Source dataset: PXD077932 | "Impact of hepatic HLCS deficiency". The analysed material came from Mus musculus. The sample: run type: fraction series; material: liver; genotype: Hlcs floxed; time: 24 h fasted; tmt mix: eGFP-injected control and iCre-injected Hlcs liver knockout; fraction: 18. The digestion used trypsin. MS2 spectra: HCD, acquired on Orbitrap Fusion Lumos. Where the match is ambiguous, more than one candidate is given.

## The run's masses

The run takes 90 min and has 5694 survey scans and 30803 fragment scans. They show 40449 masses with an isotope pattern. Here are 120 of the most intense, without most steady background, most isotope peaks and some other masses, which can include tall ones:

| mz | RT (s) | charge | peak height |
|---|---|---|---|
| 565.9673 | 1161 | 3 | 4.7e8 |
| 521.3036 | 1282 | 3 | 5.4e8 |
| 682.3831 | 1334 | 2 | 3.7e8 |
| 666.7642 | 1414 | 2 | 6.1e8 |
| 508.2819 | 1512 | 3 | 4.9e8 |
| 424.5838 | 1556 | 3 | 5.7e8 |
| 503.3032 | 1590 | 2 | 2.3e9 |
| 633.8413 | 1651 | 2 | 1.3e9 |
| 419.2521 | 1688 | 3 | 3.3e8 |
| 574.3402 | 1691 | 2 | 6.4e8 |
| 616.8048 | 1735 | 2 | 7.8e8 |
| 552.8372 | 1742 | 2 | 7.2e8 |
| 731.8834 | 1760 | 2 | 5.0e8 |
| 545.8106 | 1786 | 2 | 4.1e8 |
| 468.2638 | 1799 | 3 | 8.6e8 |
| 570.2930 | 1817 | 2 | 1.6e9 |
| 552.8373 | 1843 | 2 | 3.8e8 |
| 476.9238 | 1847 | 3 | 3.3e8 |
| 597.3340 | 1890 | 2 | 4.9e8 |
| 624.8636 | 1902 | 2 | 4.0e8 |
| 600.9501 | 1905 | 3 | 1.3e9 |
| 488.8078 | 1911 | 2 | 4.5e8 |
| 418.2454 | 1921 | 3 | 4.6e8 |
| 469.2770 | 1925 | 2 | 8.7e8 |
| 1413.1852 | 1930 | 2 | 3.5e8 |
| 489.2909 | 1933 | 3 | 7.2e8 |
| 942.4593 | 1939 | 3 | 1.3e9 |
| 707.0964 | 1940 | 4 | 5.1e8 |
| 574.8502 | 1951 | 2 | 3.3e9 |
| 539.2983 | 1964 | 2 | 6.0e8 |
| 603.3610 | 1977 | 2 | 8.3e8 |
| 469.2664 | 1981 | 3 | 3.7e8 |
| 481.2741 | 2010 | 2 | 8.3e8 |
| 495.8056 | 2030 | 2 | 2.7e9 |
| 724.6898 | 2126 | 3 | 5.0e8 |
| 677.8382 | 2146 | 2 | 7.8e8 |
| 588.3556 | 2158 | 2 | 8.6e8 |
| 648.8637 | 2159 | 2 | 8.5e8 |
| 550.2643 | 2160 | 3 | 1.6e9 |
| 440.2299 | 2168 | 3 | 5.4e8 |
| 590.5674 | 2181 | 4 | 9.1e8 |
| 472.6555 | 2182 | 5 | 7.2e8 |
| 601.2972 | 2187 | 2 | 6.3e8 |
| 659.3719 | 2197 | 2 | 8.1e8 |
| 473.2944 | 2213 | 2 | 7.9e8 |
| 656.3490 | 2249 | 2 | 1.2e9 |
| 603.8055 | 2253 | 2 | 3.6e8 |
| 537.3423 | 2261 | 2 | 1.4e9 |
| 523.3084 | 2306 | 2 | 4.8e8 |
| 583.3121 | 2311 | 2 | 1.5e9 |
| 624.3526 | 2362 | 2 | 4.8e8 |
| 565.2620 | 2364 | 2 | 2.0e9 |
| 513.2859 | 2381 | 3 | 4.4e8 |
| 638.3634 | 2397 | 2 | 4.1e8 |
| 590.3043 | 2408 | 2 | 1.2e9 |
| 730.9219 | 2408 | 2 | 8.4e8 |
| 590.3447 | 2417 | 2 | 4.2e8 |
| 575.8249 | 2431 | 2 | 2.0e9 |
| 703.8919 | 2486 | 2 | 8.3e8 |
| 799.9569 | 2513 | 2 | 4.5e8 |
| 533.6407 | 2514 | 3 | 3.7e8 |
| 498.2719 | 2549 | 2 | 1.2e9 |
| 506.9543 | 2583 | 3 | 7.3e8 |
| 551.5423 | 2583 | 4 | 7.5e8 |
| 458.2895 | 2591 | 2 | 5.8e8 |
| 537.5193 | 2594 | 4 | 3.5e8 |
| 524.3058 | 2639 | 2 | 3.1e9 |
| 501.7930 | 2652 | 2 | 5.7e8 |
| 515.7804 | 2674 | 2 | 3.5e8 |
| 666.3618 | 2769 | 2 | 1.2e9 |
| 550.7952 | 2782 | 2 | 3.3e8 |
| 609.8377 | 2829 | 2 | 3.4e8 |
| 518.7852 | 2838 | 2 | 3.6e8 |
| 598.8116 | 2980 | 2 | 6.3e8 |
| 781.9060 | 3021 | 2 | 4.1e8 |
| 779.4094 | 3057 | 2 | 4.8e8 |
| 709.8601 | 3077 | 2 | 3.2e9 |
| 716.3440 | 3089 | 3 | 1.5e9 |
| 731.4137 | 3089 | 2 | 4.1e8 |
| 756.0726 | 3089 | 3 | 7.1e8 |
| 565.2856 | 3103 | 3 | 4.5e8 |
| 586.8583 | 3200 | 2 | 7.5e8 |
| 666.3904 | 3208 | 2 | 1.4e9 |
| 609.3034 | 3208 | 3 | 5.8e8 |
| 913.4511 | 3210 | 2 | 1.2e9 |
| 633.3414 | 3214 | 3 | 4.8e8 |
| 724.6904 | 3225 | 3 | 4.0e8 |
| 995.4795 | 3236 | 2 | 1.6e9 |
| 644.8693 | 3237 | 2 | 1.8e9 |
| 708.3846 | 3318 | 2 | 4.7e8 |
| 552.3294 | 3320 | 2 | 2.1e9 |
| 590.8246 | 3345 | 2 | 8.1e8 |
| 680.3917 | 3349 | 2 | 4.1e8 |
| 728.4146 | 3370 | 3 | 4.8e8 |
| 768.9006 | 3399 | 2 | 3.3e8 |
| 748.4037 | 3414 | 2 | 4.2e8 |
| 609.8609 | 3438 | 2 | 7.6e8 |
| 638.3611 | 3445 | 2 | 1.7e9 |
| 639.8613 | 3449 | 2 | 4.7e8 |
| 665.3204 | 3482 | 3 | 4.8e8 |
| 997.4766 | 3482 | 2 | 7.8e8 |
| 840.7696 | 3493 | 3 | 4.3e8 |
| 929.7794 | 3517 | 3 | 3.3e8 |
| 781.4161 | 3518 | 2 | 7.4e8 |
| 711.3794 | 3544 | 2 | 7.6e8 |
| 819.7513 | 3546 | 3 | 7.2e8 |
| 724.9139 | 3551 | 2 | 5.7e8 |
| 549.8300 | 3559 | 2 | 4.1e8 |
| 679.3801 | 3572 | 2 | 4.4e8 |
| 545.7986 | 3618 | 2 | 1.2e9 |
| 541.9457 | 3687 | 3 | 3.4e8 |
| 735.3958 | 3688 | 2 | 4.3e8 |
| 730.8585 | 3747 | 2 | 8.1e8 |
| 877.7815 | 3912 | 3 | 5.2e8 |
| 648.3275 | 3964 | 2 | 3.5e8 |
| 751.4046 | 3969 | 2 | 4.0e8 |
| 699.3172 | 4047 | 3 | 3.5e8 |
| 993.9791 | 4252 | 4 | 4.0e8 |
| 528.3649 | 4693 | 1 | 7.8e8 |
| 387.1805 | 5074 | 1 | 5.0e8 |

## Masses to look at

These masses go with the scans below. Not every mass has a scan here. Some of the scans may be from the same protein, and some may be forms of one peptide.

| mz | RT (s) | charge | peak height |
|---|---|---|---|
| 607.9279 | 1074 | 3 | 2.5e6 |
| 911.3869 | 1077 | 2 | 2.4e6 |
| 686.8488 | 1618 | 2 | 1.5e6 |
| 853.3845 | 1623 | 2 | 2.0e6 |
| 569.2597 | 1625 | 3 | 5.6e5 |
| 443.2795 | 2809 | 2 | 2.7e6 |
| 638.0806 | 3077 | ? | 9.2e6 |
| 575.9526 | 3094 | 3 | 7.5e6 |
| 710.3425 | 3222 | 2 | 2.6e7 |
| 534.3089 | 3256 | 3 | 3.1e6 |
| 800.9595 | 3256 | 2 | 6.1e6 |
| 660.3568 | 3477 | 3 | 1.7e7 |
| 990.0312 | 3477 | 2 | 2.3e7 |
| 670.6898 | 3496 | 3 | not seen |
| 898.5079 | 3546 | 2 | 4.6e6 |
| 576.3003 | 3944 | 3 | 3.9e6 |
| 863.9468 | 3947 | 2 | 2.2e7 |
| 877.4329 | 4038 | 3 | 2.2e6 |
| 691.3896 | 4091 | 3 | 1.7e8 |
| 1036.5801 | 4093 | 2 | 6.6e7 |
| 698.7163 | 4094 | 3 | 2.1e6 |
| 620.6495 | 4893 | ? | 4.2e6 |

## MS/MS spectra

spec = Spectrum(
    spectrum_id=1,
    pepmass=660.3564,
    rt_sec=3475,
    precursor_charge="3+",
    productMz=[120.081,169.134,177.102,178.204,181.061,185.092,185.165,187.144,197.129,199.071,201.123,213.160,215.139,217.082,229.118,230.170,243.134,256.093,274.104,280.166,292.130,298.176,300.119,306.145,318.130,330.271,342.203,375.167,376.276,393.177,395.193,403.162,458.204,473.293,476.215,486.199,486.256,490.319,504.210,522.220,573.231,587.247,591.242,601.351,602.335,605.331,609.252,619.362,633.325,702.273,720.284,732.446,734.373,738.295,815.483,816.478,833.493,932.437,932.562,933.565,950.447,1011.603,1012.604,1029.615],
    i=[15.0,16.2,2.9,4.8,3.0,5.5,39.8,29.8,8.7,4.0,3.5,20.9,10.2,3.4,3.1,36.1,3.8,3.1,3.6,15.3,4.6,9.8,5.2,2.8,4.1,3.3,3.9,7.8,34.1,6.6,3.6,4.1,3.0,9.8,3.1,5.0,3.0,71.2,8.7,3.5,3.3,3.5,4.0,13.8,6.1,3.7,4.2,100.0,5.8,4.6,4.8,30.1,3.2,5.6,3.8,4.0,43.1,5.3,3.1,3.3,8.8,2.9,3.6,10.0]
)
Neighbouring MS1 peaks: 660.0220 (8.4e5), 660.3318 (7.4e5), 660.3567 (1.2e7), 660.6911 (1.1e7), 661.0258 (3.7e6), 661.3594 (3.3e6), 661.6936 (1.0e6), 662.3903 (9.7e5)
Interpreted peaks:
  120.08 immonium F
  169.13 int. PV-CO
  185.17 a2
  187.14 int. TI-CO
  197.13 int. PV
  199.07 int. ES-H2O
  201.12 int. VT
  213.16 b2
  215.14 int. TI
  217.08 int. ES
  229.12 int. VE
  230.17 whole tag
  243.13 int. IE
  256.09 int. ESG-H2O
  274.10 int. ESG
  280.17 int. PVT-H2O
  292.13 int. SGF
  298.18 int. PVT
  300.12 int. TTD-H2O
  306.15 int. GFT
  318.13 int. TTD
  342.20 b3
  376.28 y1
  393.18 int. SGFT
  473.29 y2-NH3
  486.26 b5
  490.32 y2
  601.35 y3-H2O
  602.34 y3-NH3
  605.33 a6
  619.36 y3
  633.33 b6
  732.45 y4
  734.37 b7
  815.48 y5-H2O
  833.49 y5
  932.44 b9-H2O
  932.56 y6
  933.57 y6+i
  950.45 b9
  1011.60 y7-H2O
  1012.60 y7-H2O+i
  1029.62 y7
Call: LVESGFTTDPVTIENK(tmt) - 0.99
From: Immunoglobulin heavy constant mu (Ighm, P01872)

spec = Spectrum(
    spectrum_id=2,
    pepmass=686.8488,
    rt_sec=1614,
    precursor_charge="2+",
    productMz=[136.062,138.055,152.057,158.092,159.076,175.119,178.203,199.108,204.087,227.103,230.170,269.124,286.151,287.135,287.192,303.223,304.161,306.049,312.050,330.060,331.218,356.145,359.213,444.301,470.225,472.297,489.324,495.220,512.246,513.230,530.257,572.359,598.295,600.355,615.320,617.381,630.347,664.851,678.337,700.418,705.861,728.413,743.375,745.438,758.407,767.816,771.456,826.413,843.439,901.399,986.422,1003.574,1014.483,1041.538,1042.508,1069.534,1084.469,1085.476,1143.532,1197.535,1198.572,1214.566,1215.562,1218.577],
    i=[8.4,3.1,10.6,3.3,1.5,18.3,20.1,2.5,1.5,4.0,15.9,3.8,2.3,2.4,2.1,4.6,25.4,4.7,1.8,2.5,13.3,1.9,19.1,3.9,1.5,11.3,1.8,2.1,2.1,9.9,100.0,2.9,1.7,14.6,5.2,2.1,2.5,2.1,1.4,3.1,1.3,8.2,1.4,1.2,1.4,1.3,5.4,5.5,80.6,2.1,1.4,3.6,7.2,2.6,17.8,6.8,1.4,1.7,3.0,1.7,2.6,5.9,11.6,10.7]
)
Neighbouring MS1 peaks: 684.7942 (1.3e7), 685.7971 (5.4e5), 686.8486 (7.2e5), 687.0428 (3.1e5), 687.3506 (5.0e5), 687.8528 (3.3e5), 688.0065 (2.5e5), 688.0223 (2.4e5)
Interpreted peaks:
  158.09 y1-NH3
  175.12 y1
  199.11 int. PE-CO
  227.10 int. PE
  230.17 whole tag
  286.15 y2-H2O
  287.14 y2-NH3
  304.16 y2
  331.22 a1
  356.15 int. PEE
  359.21 b1
  444.30 a2
  472.30 b2
  512.25 y4-H2O
  513.23 y4-NH3
  530.26 y4
  572.36 a3
  600.36 b3
  678.34 parent-NH3(2+)
  700.42 a4
  728.41 b4
  826.41 b5-NH3
  843.44 b5
  901.40 y7
  1014.48 y8
  1041.54 a7
  1069.53 b7
  1198.57 b8
Call: (tmt)-ELQQDPEER - 0.99
From: Serine/threonine-protein phosphatase 4 regulatory subunit 1 (Ppp4r1, Q8K2V1)

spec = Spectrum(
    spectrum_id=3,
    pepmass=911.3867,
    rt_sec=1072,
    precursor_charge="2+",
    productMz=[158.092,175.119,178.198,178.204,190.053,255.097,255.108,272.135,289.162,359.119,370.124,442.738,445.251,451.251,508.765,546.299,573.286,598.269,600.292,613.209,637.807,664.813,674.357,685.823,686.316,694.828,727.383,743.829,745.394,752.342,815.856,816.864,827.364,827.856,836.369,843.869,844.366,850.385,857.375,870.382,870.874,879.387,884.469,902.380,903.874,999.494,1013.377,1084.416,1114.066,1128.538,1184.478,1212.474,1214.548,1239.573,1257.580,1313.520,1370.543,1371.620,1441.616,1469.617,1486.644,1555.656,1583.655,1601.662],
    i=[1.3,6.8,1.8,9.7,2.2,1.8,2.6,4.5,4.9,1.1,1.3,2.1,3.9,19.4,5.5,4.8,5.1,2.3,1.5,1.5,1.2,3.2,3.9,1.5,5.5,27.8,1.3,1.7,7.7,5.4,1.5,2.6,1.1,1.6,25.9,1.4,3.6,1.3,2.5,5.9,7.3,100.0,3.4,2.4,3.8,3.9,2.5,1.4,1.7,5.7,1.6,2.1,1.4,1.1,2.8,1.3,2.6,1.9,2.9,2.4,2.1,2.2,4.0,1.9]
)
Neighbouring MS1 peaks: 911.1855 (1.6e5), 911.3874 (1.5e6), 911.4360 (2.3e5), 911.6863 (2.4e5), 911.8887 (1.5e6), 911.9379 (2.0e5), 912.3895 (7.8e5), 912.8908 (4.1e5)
Interpreted peaks:
  158.09 y1-NH3
  175.12 y1
  190.05 b1
  255.10 b2-CH4SO
  272.14 y2-NH3
  289.16 y2
  359.12 int. EDN
  370.12 b3-CH4SO
  442.74 y8-NH3(2+)
  445.25 y4
  451.25 y8(2+)
  508.77 y9(2+)
  546.30 y5
  573.29 y10(2+)
  613.21 b5-CH4SO
  637.81 y11(2+)
  674.36 y6
  685.82 y12-H2O(2+)
  686.32 y12-NH3(2+)
  694.83 y12(2+)
  727.38 y7-H2O
  743.83 y13-NH3(2+)
  745.39 y7
  752.34 y13(2+)
  816.86 y14(2+)
  879.39 parent-CH4SO(2+)
  884.47 y8-NH3
  902.38 parent-H2O(2+)
  999.49 y9-NH3
  1013.38 b8-CH4SO
  1084.42 b9-CH4SO
  1128.54 y10-NH3
  1212.47 b10-CH4SO
  1257.58 y11-NH3
  1313.52 b11-CH4SO
  1370.54 b12-CH4SO
  1371.62 y12-NH3
  1469.62 b13-CH4SO
  1486.64 y13-NH3
  1583.66 b14-CH4SO
Call: (ac)-M(ox)EDNEEDRAQTGVNR - 0.99
From: Tryptophan 2,3-dioxygenase (Tdo2, P48776)

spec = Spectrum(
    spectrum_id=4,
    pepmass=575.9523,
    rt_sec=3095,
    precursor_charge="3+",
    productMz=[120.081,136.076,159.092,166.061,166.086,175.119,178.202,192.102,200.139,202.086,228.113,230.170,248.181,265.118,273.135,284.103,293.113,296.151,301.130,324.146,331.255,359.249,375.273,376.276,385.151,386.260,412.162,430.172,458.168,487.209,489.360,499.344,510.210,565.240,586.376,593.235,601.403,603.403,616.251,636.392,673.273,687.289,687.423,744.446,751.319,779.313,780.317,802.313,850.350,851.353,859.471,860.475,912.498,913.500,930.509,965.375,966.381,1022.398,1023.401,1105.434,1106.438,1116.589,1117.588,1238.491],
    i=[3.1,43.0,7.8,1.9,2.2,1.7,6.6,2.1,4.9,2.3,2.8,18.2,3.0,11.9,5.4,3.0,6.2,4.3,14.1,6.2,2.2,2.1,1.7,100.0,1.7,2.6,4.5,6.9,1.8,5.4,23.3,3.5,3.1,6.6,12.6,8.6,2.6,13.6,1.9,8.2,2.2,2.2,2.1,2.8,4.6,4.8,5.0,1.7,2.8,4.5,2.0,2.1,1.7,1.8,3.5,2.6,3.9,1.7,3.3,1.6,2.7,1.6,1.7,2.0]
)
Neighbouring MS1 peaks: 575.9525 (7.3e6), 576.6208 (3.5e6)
Interpreted peaks:
  136.08 immonium Y
  159.09 immonium W
  230.17 whole tag
  265.12 a2
  273.14 int. YH-CO
  293.11 b2
  296.15 int. HW-CO
  301.13 int. YH
  324.15 int. HW
  359.25 y1-NH3
  376.28 y1
  412.16 int. EYH-H2O
  430.17 int. EYH
  487.21 int. YHW
  489.36 y2
  510.21 int. HWAD
  565.24 a4
  586.38 y3-NH3
  593.24 b4
  603.40 y3
  616.25 int. EYHW
  687.42 y4-NH3
  744.45 y5-NH3
  751.32 a5
  779.31 b5
  850.35 b6
  859.47 y6-NH3
  860.48 y6-NH3+i
  930.51 y7-NH3
  965.38 b7
  1022.40 b8
  1105.43 b9-H2O
  1116.59 y8-NH3
  1117.59 y8-NH3+i
Call: YEYHWADGTNIK(tmt) - 0.95; alternatively YEHYWADGTNIK(tmt) - 0.05
The peaks leave doubt about the order of one residue pair.
From: MOB kinase activator 1A (Mob1a, Q921Y0) (or a close relative)

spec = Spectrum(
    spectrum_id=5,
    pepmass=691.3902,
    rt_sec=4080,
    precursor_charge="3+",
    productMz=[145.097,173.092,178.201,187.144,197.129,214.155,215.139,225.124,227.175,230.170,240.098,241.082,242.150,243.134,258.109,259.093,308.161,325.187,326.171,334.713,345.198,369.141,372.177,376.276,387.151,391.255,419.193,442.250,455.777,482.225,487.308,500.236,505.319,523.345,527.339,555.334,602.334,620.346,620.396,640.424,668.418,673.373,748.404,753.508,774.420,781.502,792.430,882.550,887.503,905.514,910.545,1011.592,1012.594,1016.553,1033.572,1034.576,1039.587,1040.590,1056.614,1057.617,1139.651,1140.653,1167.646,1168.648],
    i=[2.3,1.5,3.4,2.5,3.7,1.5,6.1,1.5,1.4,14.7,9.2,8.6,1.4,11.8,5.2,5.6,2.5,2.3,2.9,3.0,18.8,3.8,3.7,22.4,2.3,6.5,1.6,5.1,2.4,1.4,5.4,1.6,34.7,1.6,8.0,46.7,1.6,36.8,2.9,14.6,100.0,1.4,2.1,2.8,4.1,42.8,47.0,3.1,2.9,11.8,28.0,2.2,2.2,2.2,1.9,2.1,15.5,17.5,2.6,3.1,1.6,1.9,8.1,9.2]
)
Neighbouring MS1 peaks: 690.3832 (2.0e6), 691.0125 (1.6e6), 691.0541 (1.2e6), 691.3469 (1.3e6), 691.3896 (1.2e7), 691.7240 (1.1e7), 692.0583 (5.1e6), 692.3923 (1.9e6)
Interpreted peaks:
  145.10 int. TA-CO
  173.09 int. TA
  187.14 int. LT-CO
  197.13 int. LT-H2O
  214.16 int. QL-CO
  215.14 int. LT
  225.12 int. LE-H2O
  227.18 int. LI
  230.17 whole tag
  240.10 int. EQ-H2O
  241.08 int. EE-H2O
  242.15 int. QL
  243.13 int. LE
  258.11 int. EQ
  259.09 int. EE
  345.20 b1
  369.14 int. EEQ-H2O
  372.18 int. LEE
  376.28 y1
  387.15 int. EEQ
  442.25 b2
  487.31 y2-H2O
  500.24 int. LEEQ
  505.32 y2
  527.34 a3
  555.33 b3
  602.33 y3-H2O
  620.35 y3
  640.42 a4
  668.42 b4
  673.37 y4-H2O
  753.51 a5
  774.42 y5-H2O
  781.50 b5
  792.43 y5
  882.55 a6
  887.50 y6-H2O
  905.51 y6
  910.55 b6
  1011.59 a7
  1012.59 a7+i
  1016.55 y7-NH3
  1033.57 y7
  1034.58 y7+i
  1039.59 b7
  1040.59 b7+i
  1139.65 a8
  1140.65 a8+i
  1167.65 b8
  1168.65 b8+i
Call: (tmt)-DPLILEEQLTADEK(tmt) - 0.99
From: Glutaryl-CoA dehydrogenase, mitochondrial (Gcdh, Q60759)

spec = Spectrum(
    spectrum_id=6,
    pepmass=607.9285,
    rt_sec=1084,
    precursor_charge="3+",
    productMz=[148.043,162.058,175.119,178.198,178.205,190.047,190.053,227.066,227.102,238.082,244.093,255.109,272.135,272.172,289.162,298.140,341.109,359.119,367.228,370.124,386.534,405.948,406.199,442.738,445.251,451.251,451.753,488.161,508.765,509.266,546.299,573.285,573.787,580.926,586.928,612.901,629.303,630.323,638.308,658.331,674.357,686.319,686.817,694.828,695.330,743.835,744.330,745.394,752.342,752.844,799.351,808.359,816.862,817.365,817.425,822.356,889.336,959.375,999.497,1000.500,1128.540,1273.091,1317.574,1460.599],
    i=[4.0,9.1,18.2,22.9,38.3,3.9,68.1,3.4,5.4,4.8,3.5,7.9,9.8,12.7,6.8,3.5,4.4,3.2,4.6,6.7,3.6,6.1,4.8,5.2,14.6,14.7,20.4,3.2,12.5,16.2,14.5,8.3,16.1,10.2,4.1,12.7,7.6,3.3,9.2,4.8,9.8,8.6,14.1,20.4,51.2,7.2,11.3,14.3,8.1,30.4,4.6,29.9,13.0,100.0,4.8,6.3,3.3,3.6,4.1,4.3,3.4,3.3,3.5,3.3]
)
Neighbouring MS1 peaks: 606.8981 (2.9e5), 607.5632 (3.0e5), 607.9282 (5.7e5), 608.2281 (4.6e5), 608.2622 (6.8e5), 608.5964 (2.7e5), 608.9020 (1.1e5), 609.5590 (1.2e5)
Same neutral mass as scan 3, at another charge and at about the same time. Shared peaks include that scan's y6, y7, y8(2+), y9(2+), y10(2+), y12(2+), y13(2+) and y14(2+).
Interpreted peaks:
  162.06 a1
  175.12 y1
  190.05 b1
  272.14 y2-NH3
  289.16 y2
  341.11 int. EDN-H2O
  359.12 int. EDN
  370.12 b3-CH4SO
  442.74 y8-NH3(2+)
  445.25 y4
  451.25 y8(2+)
  488.16 int. EDNE
  508.77 y9(2+)
  546.30 y5
  573.29 y10(2+)
  674.36 y6
  686.32 y12-NH3(2+)
  686.82 y12-NH3(2+)+i
  694.83 y12(2+)
  743.84 y13-NH3(2+)
  744.33 y13-NH3(2+)+i
  745.39 y7
  752.34 y13(2+)
  816.86 y14(2+)
  999.50 y9-NH3
  1000.50 y9-NH3+i
  1128.54 y10-NH3
Call: (ac)-M(ox)EDNEEDRAQTGVNR - 0.99
From: Tryptophan 2,3-dioxygenase (Tdo2, P48776)

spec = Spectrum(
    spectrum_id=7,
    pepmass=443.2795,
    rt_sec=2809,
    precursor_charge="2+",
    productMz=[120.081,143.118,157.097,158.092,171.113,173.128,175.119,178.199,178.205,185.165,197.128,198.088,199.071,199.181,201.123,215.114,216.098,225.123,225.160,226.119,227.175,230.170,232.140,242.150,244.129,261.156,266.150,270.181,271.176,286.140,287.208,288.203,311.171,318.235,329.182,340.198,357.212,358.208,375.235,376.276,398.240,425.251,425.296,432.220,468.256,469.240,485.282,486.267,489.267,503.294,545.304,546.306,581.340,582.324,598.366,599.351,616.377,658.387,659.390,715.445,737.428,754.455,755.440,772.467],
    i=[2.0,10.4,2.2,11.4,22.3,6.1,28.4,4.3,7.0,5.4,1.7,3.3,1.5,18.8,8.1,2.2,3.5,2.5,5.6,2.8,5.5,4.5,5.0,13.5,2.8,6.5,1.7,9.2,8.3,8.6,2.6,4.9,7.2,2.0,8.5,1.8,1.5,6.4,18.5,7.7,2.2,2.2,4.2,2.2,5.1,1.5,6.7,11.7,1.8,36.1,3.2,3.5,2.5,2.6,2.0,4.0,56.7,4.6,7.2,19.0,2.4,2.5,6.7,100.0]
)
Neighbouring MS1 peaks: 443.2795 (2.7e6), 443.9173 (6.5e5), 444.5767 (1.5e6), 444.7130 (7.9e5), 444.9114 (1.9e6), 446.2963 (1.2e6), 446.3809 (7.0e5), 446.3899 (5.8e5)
Interpreted peaks:
  143.12 a2
  157.10 int. GV
  158.09 y1-NH3
  171.11 b2
  173.13 int. SL-CO
  175.12 y1
  198.09 int. QS-H2O
  201.12 int. SL
  216.10 int. QS
  242.15 int. LQ
  270.18 b3
  271.18 y2-NH3
  288.20 y2
  311.17 int. LQS-H2O
  329.18 int. LQS
  358.21 y3-NH3
  375.24 y3
  398.24 int. GVLQ
  485.28 y4-H2O
  486.27 y4-NH3
  503.29 y4
  599.35 y5-NH3
  616.38 y5
  715.45 y6
  754.46 y7-H2O
  755.44 y7-NH3
  772.47 y7
Call: IGVLQSLR - 0.99
From: Tryptophan 2,3-dioxygenase (Tdo2, P48776)

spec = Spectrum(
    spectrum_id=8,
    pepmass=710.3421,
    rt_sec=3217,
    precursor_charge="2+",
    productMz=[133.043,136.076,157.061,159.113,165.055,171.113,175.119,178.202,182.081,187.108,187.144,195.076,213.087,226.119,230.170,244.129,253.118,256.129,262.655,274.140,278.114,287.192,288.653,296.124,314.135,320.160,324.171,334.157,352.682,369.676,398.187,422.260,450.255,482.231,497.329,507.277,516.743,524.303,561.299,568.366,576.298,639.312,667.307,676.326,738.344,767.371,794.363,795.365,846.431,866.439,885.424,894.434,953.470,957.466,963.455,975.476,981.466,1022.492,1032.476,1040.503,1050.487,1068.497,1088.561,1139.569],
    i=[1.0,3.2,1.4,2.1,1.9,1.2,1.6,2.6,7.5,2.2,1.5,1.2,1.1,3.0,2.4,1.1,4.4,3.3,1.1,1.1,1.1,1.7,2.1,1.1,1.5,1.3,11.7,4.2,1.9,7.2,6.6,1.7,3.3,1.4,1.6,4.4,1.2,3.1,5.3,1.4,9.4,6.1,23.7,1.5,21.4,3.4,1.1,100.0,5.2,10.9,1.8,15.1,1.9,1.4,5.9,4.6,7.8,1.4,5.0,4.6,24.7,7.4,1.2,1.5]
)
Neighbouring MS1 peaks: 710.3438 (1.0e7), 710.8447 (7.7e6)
Interpreted peaks:
  133.04 immonium C(cam)
  136.08 immonium Y
  159.11 int. VS-CO
  171.11 int. VA
  182.08 y1
  187.11 int. VS
  226.12 int. GVS-H2O
  230.17 whole tag
  244.13 int. GVS
  253.12 y2
  256.13 int. VSS-H2O
  274.14 int. VSS
  287.19 b1
  422.26 a2
  450.26 b2
  507.28 b3
  639.31 a4
  667.31 b4
  738.34 b5
  767.37 a6
  795.37 b6
  866.44 a7
  894.43 b7
  953.47 a8
  963.46 b8-H2O
  981.47 b8
  1040.50 a9
  1050.49 b9-H2O
  1068.50 b9
Call: (tmt)-GYGC(cam)AGVSSVAY - 0.99
From: Glutaryl-CoA dehydrogenase, mitochondrial (Gcdh, Q60759)

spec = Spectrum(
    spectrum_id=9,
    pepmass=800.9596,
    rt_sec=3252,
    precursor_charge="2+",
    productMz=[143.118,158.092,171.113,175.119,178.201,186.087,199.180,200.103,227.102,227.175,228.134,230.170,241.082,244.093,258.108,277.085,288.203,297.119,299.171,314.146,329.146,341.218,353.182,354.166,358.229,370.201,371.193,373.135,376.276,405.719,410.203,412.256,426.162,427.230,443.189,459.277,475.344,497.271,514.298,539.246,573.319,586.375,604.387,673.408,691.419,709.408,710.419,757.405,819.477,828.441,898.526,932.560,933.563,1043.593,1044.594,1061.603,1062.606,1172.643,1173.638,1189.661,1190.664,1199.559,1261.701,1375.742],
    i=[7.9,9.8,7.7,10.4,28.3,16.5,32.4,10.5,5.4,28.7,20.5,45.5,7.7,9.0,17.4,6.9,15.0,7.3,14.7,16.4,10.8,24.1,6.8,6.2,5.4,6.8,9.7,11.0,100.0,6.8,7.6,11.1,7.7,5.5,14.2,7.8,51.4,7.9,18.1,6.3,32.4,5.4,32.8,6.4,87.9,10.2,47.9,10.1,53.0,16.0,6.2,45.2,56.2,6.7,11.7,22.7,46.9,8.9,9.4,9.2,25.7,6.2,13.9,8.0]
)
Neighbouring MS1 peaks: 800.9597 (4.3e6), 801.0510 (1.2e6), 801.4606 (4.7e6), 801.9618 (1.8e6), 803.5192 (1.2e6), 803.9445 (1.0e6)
Interpreted peaks:
  158.09 int. NA-CO
  186.09 int. NA
  199.18 a2
  200.10 int. AQ
  227.18 b2
  228.13 int. LN
  230.17 whole tag
  258.11 int. QE
  299.17 int. LNA
  314.15 int. NAQ
  329.15 int. AQE
  341.22 b3
  353.18 int. QEL-H2O
  371.19 int. QEL
  376.28 y1
  412.26 b4
  427.23 int. LNAQ
  443.19 int. NAQE
  475.34 y2
  586.38 y3-H2O
  604.39 y3
  673.41 y4-H2O
  691.42 y4
  819.48 y5
  932.56 y6
  1043.59 y7-H2O
  1061.60 y7
  1172.64 y8-NH3
  1173.64 y8-NH3+i
  1189.66 y8
Call: ILNAQELQSEVK(tmt) - 0.99
From: Tryptophan 2,3-dioxygenase (Tdo2, P48776)

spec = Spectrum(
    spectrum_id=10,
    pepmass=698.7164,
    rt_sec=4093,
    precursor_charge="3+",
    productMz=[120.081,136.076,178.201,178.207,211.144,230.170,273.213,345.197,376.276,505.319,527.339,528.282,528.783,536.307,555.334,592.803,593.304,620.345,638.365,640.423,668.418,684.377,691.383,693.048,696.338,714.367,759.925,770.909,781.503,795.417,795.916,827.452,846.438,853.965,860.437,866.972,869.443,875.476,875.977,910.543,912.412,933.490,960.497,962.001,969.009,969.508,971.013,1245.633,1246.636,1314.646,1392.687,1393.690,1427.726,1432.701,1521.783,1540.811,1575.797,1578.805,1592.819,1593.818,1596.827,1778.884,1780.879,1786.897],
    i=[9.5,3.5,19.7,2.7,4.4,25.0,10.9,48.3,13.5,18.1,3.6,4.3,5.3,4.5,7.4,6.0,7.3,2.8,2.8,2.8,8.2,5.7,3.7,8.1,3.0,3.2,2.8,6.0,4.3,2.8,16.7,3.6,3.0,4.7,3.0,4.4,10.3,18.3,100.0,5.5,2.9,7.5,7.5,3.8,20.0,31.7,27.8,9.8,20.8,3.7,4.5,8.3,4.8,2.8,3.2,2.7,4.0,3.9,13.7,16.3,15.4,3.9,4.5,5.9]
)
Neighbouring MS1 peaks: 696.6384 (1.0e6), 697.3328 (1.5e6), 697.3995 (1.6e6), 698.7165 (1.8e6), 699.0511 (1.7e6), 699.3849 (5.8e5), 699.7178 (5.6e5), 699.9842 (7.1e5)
Interpreted peaks: none
Call: unidentified

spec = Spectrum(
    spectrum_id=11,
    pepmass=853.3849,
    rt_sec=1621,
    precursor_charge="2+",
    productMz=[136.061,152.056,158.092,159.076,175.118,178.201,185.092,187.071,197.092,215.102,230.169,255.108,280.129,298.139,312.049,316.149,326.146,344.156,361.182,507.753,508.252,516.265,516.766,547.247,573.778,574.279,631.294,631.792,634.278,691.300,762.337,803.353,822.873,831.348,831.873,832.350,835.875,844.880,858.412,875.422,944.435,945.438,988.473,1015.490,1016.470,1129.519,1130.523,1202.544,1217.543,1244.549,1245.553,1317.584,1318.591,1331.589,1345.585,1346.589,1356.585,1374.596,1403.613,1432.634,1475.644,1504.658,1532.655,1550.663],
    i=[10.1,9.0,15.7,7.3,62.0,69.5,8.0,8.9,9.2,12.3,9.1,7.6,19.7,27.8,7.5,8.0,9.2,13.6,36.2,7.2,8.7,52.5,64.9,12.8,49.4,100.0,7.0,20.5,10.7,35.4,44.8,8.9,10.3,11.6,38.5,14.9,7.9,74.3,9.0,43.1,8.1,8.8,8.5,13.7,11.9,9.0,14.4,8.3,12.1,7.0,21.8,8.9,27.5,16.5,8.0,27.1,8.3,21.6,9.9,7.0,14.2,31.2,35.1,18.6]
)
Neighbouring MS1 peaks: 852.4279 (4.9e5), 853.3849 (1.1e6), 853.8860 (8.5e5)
Interpreted peaks:
  158.09 y1-NH3
  159.08 int. GE-CO
  175.12 y1
  187.07 int. GE
  197.09 b2-H2O
  215.10 b2
  298.14 b3-H2O
  316.15 b3
  344.16 y3-NH3
  361.18 y3
  507.75 y10-NH3(2+)
  508.25 y10-NH3(2+)+i
  516.27 y10(2+)
  516.77 y10(2+)+i
  547.25 y5
  573.78 y11(2+)
  631.29 y12(2+)
  634.28 y6
  691.30 y7
  762.34 y8
  803.35 a7
  831.35 b7
  875.42 y9
  944.44 b8
  945.44 b8+i
  1129.52 y11-NH3
  1244.55 y12-NH3
  1317.58 a13
  1345.59 b13
Call: (ac)-ATTEDDRLAGSGEGER - 0.99
From: Geranylgeranyl transferase type-1 subunit beta (Pggt1b, Q8BUY9)

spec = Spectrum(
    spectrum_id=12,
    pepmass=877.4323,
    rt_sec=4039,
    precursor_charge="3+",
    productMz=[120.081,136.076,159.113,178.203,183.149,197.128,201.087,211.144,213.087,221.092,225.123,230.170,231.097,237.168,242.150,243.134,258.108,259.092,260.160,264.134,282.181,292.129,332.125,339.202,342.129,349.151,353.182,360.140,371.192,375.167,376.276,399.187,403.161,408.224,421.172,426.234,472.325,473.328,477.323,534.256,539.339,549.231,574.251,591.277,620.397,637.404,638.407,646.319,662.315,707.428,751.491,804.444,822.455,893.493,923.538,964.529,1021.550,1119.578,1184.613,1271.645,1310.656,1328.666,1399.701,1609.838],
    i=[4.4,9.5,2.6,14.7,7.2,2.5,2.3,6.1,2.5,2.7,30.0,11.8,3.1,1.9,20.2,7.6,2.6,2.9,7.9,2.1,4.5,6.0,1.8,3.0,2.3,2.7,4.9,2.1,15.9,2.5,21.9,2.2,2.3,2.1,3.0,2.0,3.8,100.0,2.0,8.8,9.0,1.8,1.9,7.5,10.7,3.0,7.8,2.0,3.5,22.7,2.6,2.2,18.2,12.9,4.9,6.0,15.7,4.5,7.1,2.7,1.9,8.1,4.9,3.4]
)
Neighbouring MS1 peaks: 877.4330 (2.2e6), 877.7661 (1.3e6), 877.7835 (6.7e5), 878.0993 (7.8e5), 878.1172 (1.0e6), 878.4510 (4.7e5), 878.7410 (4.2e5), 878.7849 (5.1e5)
Interpreted peaks:
  120.08 immonium F
  136.08 immonium Y
  183.15 int. PL-CO
  201.09 int. AE
  211.14 int. PL
  213.09 int. ET-H2O
  221.09 int. YG
  225.12 b2-H2O
  230.17 whole tag
  231.10 int. ET
  237.17 y2(2+)
  242.15 int. LQ
  243.13 b2
  258.11 int. GAE
  259.09 int. EE
  264.13 int. QY-CO
  282.18 int. PLA
  292.13 int. QY
  339.20 int. PLAG
  342.13 int. EET-H2O
  349.15 int. QYG
  353.18 b3-H2O
  360.14 int. EET
  371.19 b3
  376.28 y1
  421.17 int. YGAE
  426.23 int. PLAGS
  473.33 y2
  534.26 b4
  574.25 b5-NH3
  591.28 b5
  620.40 y3
  662.32 b6
  707.43 y4
  804.44 y5-H2O
  822.46 y5
  893.49 y6
  964.53 y7
  1021.55 y8
  1184.61 y9
  1271.65 y10
  1310.66 y11-H2O
  1328.67 y11
  1399.70 y12
  1609.84 y14
Call: (ac)-SLQYGAEETPLAGSYGAADSFPK(tmt) - 0.99
From: Ras-related GTP-binding protein C (Rragc, Q99K70)

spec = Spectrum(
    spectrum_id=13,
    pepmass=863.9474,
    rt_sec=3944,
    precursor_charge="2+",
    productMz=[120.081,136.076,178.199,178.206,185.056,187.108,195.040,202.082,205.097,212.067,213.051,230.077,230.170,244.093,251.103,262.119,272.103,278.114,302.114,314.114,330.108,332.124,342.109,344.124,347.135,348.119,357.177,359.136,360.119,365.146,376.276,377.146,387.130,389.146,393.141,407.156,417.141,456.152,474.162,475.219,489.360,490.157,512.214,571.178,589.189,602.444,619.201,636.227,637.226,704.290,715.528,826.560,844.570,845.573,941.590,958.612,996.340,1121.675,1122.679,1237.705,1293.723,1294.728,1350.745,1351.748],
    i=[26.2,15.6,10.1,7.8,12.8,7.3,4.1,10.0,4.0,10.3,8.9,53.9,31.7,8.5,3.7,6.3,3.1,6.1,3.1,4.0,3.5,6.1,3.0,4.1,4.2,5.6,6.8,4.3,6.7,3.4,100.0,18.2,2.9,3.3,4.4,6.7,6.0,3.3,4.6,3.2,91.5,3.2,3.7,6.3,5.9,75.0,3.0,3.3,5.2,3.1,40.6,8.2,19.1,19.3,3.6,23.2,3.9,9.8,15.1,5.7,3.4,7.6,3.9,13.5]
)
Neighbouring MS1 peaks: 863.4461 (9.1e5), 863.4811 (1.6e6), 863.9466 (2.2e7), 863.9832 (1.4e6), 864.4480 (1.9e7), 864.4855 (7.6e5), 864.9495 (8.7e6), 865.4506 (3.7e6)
Interpreted peaks:
  120.08 immonium F
  136.08 immonium Y
  202.08 a2
  205.10 int. FG
  212.07 b2-H2O
  213.05 b2-NH3
  230.08 b2
  230.17 whole tag
  244.09 int. NE
  262.12 int. NF
  278.11 int. YN
  357.18 int. NEL
  359.14 b3-H2O
  360.12 b3-NH3
  376.28 y1
  377.15 b3
  389.15 int. YNE-H2O
  393.14 int. DYN
  407.16 int. YNE
  417.14 b4-NH3
  474.16 b5-NH3
  489.36 y2
  589.19 b6-NH3
  602.44 y3
  715.53 y4
  826.56 y5-H2O
  844.57 y5
  845.57 y5+i
  941.59 y6-NH3
  958.61 y6
  1121.68 y7
  1293.72 y9
  1350.75 y10
Call: DNFGGDYNELLLK(tmt) - 0.99
From: Tryptophan 2,3-dioxygenase (Tdo2, P48776)

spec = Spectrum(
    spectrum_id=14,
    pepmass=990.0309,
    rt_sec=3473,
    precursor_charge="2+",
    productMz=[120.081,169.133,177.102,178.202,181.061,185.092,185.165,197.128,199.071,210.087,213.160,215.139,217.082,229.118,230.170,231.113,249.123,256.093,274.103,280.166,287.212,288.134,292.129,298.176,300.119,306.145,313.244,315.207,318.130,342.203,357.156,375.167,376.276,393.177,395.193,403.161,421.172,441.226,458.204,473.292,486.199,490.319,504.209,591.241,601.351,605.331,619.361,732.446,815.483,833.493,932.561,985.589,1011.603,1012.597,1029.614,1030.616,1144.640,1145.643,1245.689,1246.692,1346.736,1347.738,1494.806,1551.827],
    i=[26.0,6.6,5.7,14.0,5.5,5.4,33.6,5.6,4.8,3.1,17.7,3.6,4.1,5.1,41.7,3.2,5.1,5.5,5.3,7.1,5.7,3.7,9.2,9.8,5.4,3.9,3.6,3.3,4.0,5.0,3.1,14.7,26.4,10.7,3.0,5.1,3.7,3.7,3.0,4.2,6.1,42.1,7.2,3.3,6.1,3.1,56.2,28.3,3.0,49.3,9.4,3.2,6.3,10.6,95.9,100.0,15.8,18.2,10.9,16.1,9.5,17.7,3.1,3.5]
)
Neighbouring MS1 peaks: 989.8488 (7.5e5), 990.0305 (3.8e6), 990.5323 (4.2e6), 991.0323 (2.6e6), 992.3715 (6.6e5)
The same neutral mass as scan 1, at another charge and at about the same time. The peaks in common include scan 1's b3, y1, y2, y3, y4, y5, y6 and y7.
Interpreted peaks:
  120.08 immonium F
  169.13 int. PV-CO
  185.17 a2
  197.13 int. PV
  199.07 int. ES-H2O
  213.16 b2
  215.14 int. TI
  217.08 int. ES
  229.12 int. VE
  230.17 whole tag
  231.11 int. FT-H2O
  249.12 int. FT
  256.09 int. ESG-H2O
  274.10 int. ESG
  280.17 int. PVT-H2O
  288.13 int. GFT-H2O
  292.13 int. SGF
  298.18 int. PVT
  300.12 int. TTD-H2O
  306.15 int. GFT
  318.13 int. TTD
  342.20 b3
  376.28 y1
  393.18 int. SGFT
  421.17 int. ESGF
  473.29 y2-NH3
  490.32 y2
  601.35 y3-H2O
  619.36 y3
  732.45 y4
  815.48 y5-H2O
  833.49 y5
  932.56 y6
  1011.60 y7-H2O
  1012.60 y7-NH3
  1029.61 y7
  1030.62 y7+i
  1144.64 y8
  1145.64 y8+i
  1245.69 y9
  1246.69 y9+i
  1346.74 y10
Call: LVESGFTTDPVTIENK(tmt) - 0.99
From: Immunoglobulin heavy constant mu (Ighm, P01872)

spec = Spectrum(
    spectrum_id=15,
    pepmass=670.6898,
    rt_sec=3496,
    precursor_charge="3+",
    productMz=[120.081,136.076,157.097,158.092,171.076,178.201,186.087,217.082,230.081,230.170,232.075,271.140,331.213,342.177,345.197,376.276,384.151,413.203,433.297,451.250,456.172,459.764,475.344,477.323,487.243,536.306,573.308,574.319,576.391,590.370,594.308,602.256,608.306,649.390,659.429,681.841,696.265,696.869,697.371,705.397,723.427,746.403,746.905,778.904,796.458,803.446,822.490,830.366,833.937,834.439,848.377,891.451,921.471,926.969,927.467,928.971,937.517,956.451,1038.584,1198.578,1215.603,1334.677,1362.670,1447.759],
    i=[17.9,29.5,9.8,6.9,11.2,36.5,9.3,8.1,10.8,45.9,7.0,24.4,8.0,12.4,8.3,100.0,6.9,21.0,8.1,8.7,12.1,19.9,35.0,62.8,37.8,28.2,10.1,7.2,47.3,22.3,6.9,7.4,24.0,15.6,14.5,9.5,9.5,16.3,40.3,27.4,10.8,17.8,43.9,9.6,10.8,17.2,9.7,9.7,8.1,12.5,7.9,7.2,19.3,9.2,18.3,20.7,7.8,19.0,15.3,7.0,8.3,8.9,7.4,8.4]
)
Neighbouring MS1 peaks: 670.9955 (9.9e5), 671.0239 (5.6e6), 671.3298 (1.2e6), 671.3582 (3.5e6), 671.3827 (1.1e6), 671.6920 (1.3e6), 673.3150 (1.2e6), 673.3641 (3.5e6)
Interpreted peaks:
  136.08 immonium Y
  157.10 b2
  230.17 whole tag
  271.14 b3
  331.21 y3(2+)
  342.18 b4
  376.28 y1
  451.25 y6-NH3(2+)
  459.76 y6(2+)
Call: GVNAIVYM(ox)IDAADREK(tmt) - 0.55
From: ADP-ribosylation factor-like protein 8B (Arl8b, Q9CQW2), if the peptide is right

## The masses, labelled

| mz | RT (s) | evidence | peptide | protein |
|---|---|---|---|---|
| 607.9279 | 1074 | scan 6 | (ac)-M(ox)EDNEEDRAQTGVNR | Tdo2 |
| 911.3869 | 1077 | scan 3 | (ac)-M(ox)EDNEEDRAQTGVNR | Tdo2 |
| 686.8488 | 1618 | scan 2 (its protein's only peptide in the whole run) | (tmt)-ELQQDPEER | Ppp4r1 (rests on one peptide) |
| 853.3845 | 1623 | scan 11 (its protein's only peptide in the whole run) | (ac)-ATTEDDRLAGSGEGER | Pggt1b (rests on one peptide) |
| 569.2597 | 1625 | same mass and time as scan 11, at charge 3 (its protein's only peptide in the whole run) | (ac)-ATTEDDRLAGSGEGER | Pggt1b (rests on one peptide) |
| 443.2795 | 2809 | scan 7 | IGVLQSLR | Tdo2 |
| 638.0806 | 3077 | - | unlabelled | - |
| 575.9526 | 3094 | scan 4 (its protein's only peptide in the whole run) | YEYHWADGTNIK(tmt) | Mob1a (or a close relative) (rests on one peptide) |
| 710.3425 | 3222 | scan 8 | (tmt)-GYGC(cam)AGVSSVAY | Gcdh |
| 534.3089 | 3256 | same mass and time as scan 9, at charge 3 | ILNAQELQSEVK(tmt) | Tdo2 |
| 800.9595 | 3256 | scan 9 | ILNAQELQSEVK(tmt) | Tdo2 |
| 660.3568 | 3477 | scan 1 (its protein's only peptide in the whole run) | LVESGFTTDPVTIENK(tmt) | Ighm (rests on one peptide) |
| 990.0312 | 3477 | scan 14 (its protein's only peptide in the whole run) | LVESGFTTDPVTIENK(tmt) | Ighm (rests on one peptide) |
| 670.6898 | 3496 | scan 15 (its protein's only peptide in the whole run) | GVNAIVYM(ox)IDAADREK(tmt) (uncertain) | Arl8b, if the peptide is right (rests on one peptide) |
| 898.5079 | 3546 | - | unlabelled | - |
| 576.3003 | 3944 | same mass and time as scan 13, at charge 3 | DNFGGDYNELLLK(tmt) | Tdo2 |
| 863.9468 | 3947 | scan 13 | DNFGGDYNELLLK(tmt) | Tdo2 |
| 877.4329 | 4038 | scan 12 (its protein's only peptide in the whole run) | (ac)-SLQYGAEETPLAGSYGAADSFPK(tmt) | Rragc (rests on one peptide) |
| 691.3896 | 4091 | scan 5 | (tmt)-DPLILEEQLTADEK(tmt) | Gcdh |
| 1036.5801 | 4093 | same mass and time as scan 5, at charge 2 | (tmt)-DPLILEEQLTADEK(tmt) | Gcdh |
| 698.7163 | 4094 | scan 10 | unlabelled | - |
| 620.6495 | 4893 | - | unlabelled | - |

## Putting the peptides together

- Scans 3, 6, 7, 9 and 13: 4 peptides of Tryptophan 2,3-dioxygenase (Tdo2, P48776). These scans cover residues 20-34, 51-62, 165-172 and 182-194 of its 406 residues.
- Scans 5 and 8: 2 peptides of Glutaryl-CoA dehydrogenase, mitochondrial (Gcdh, Q60759). These scans cover residues 52-65 and 112-123 of its 438 residues.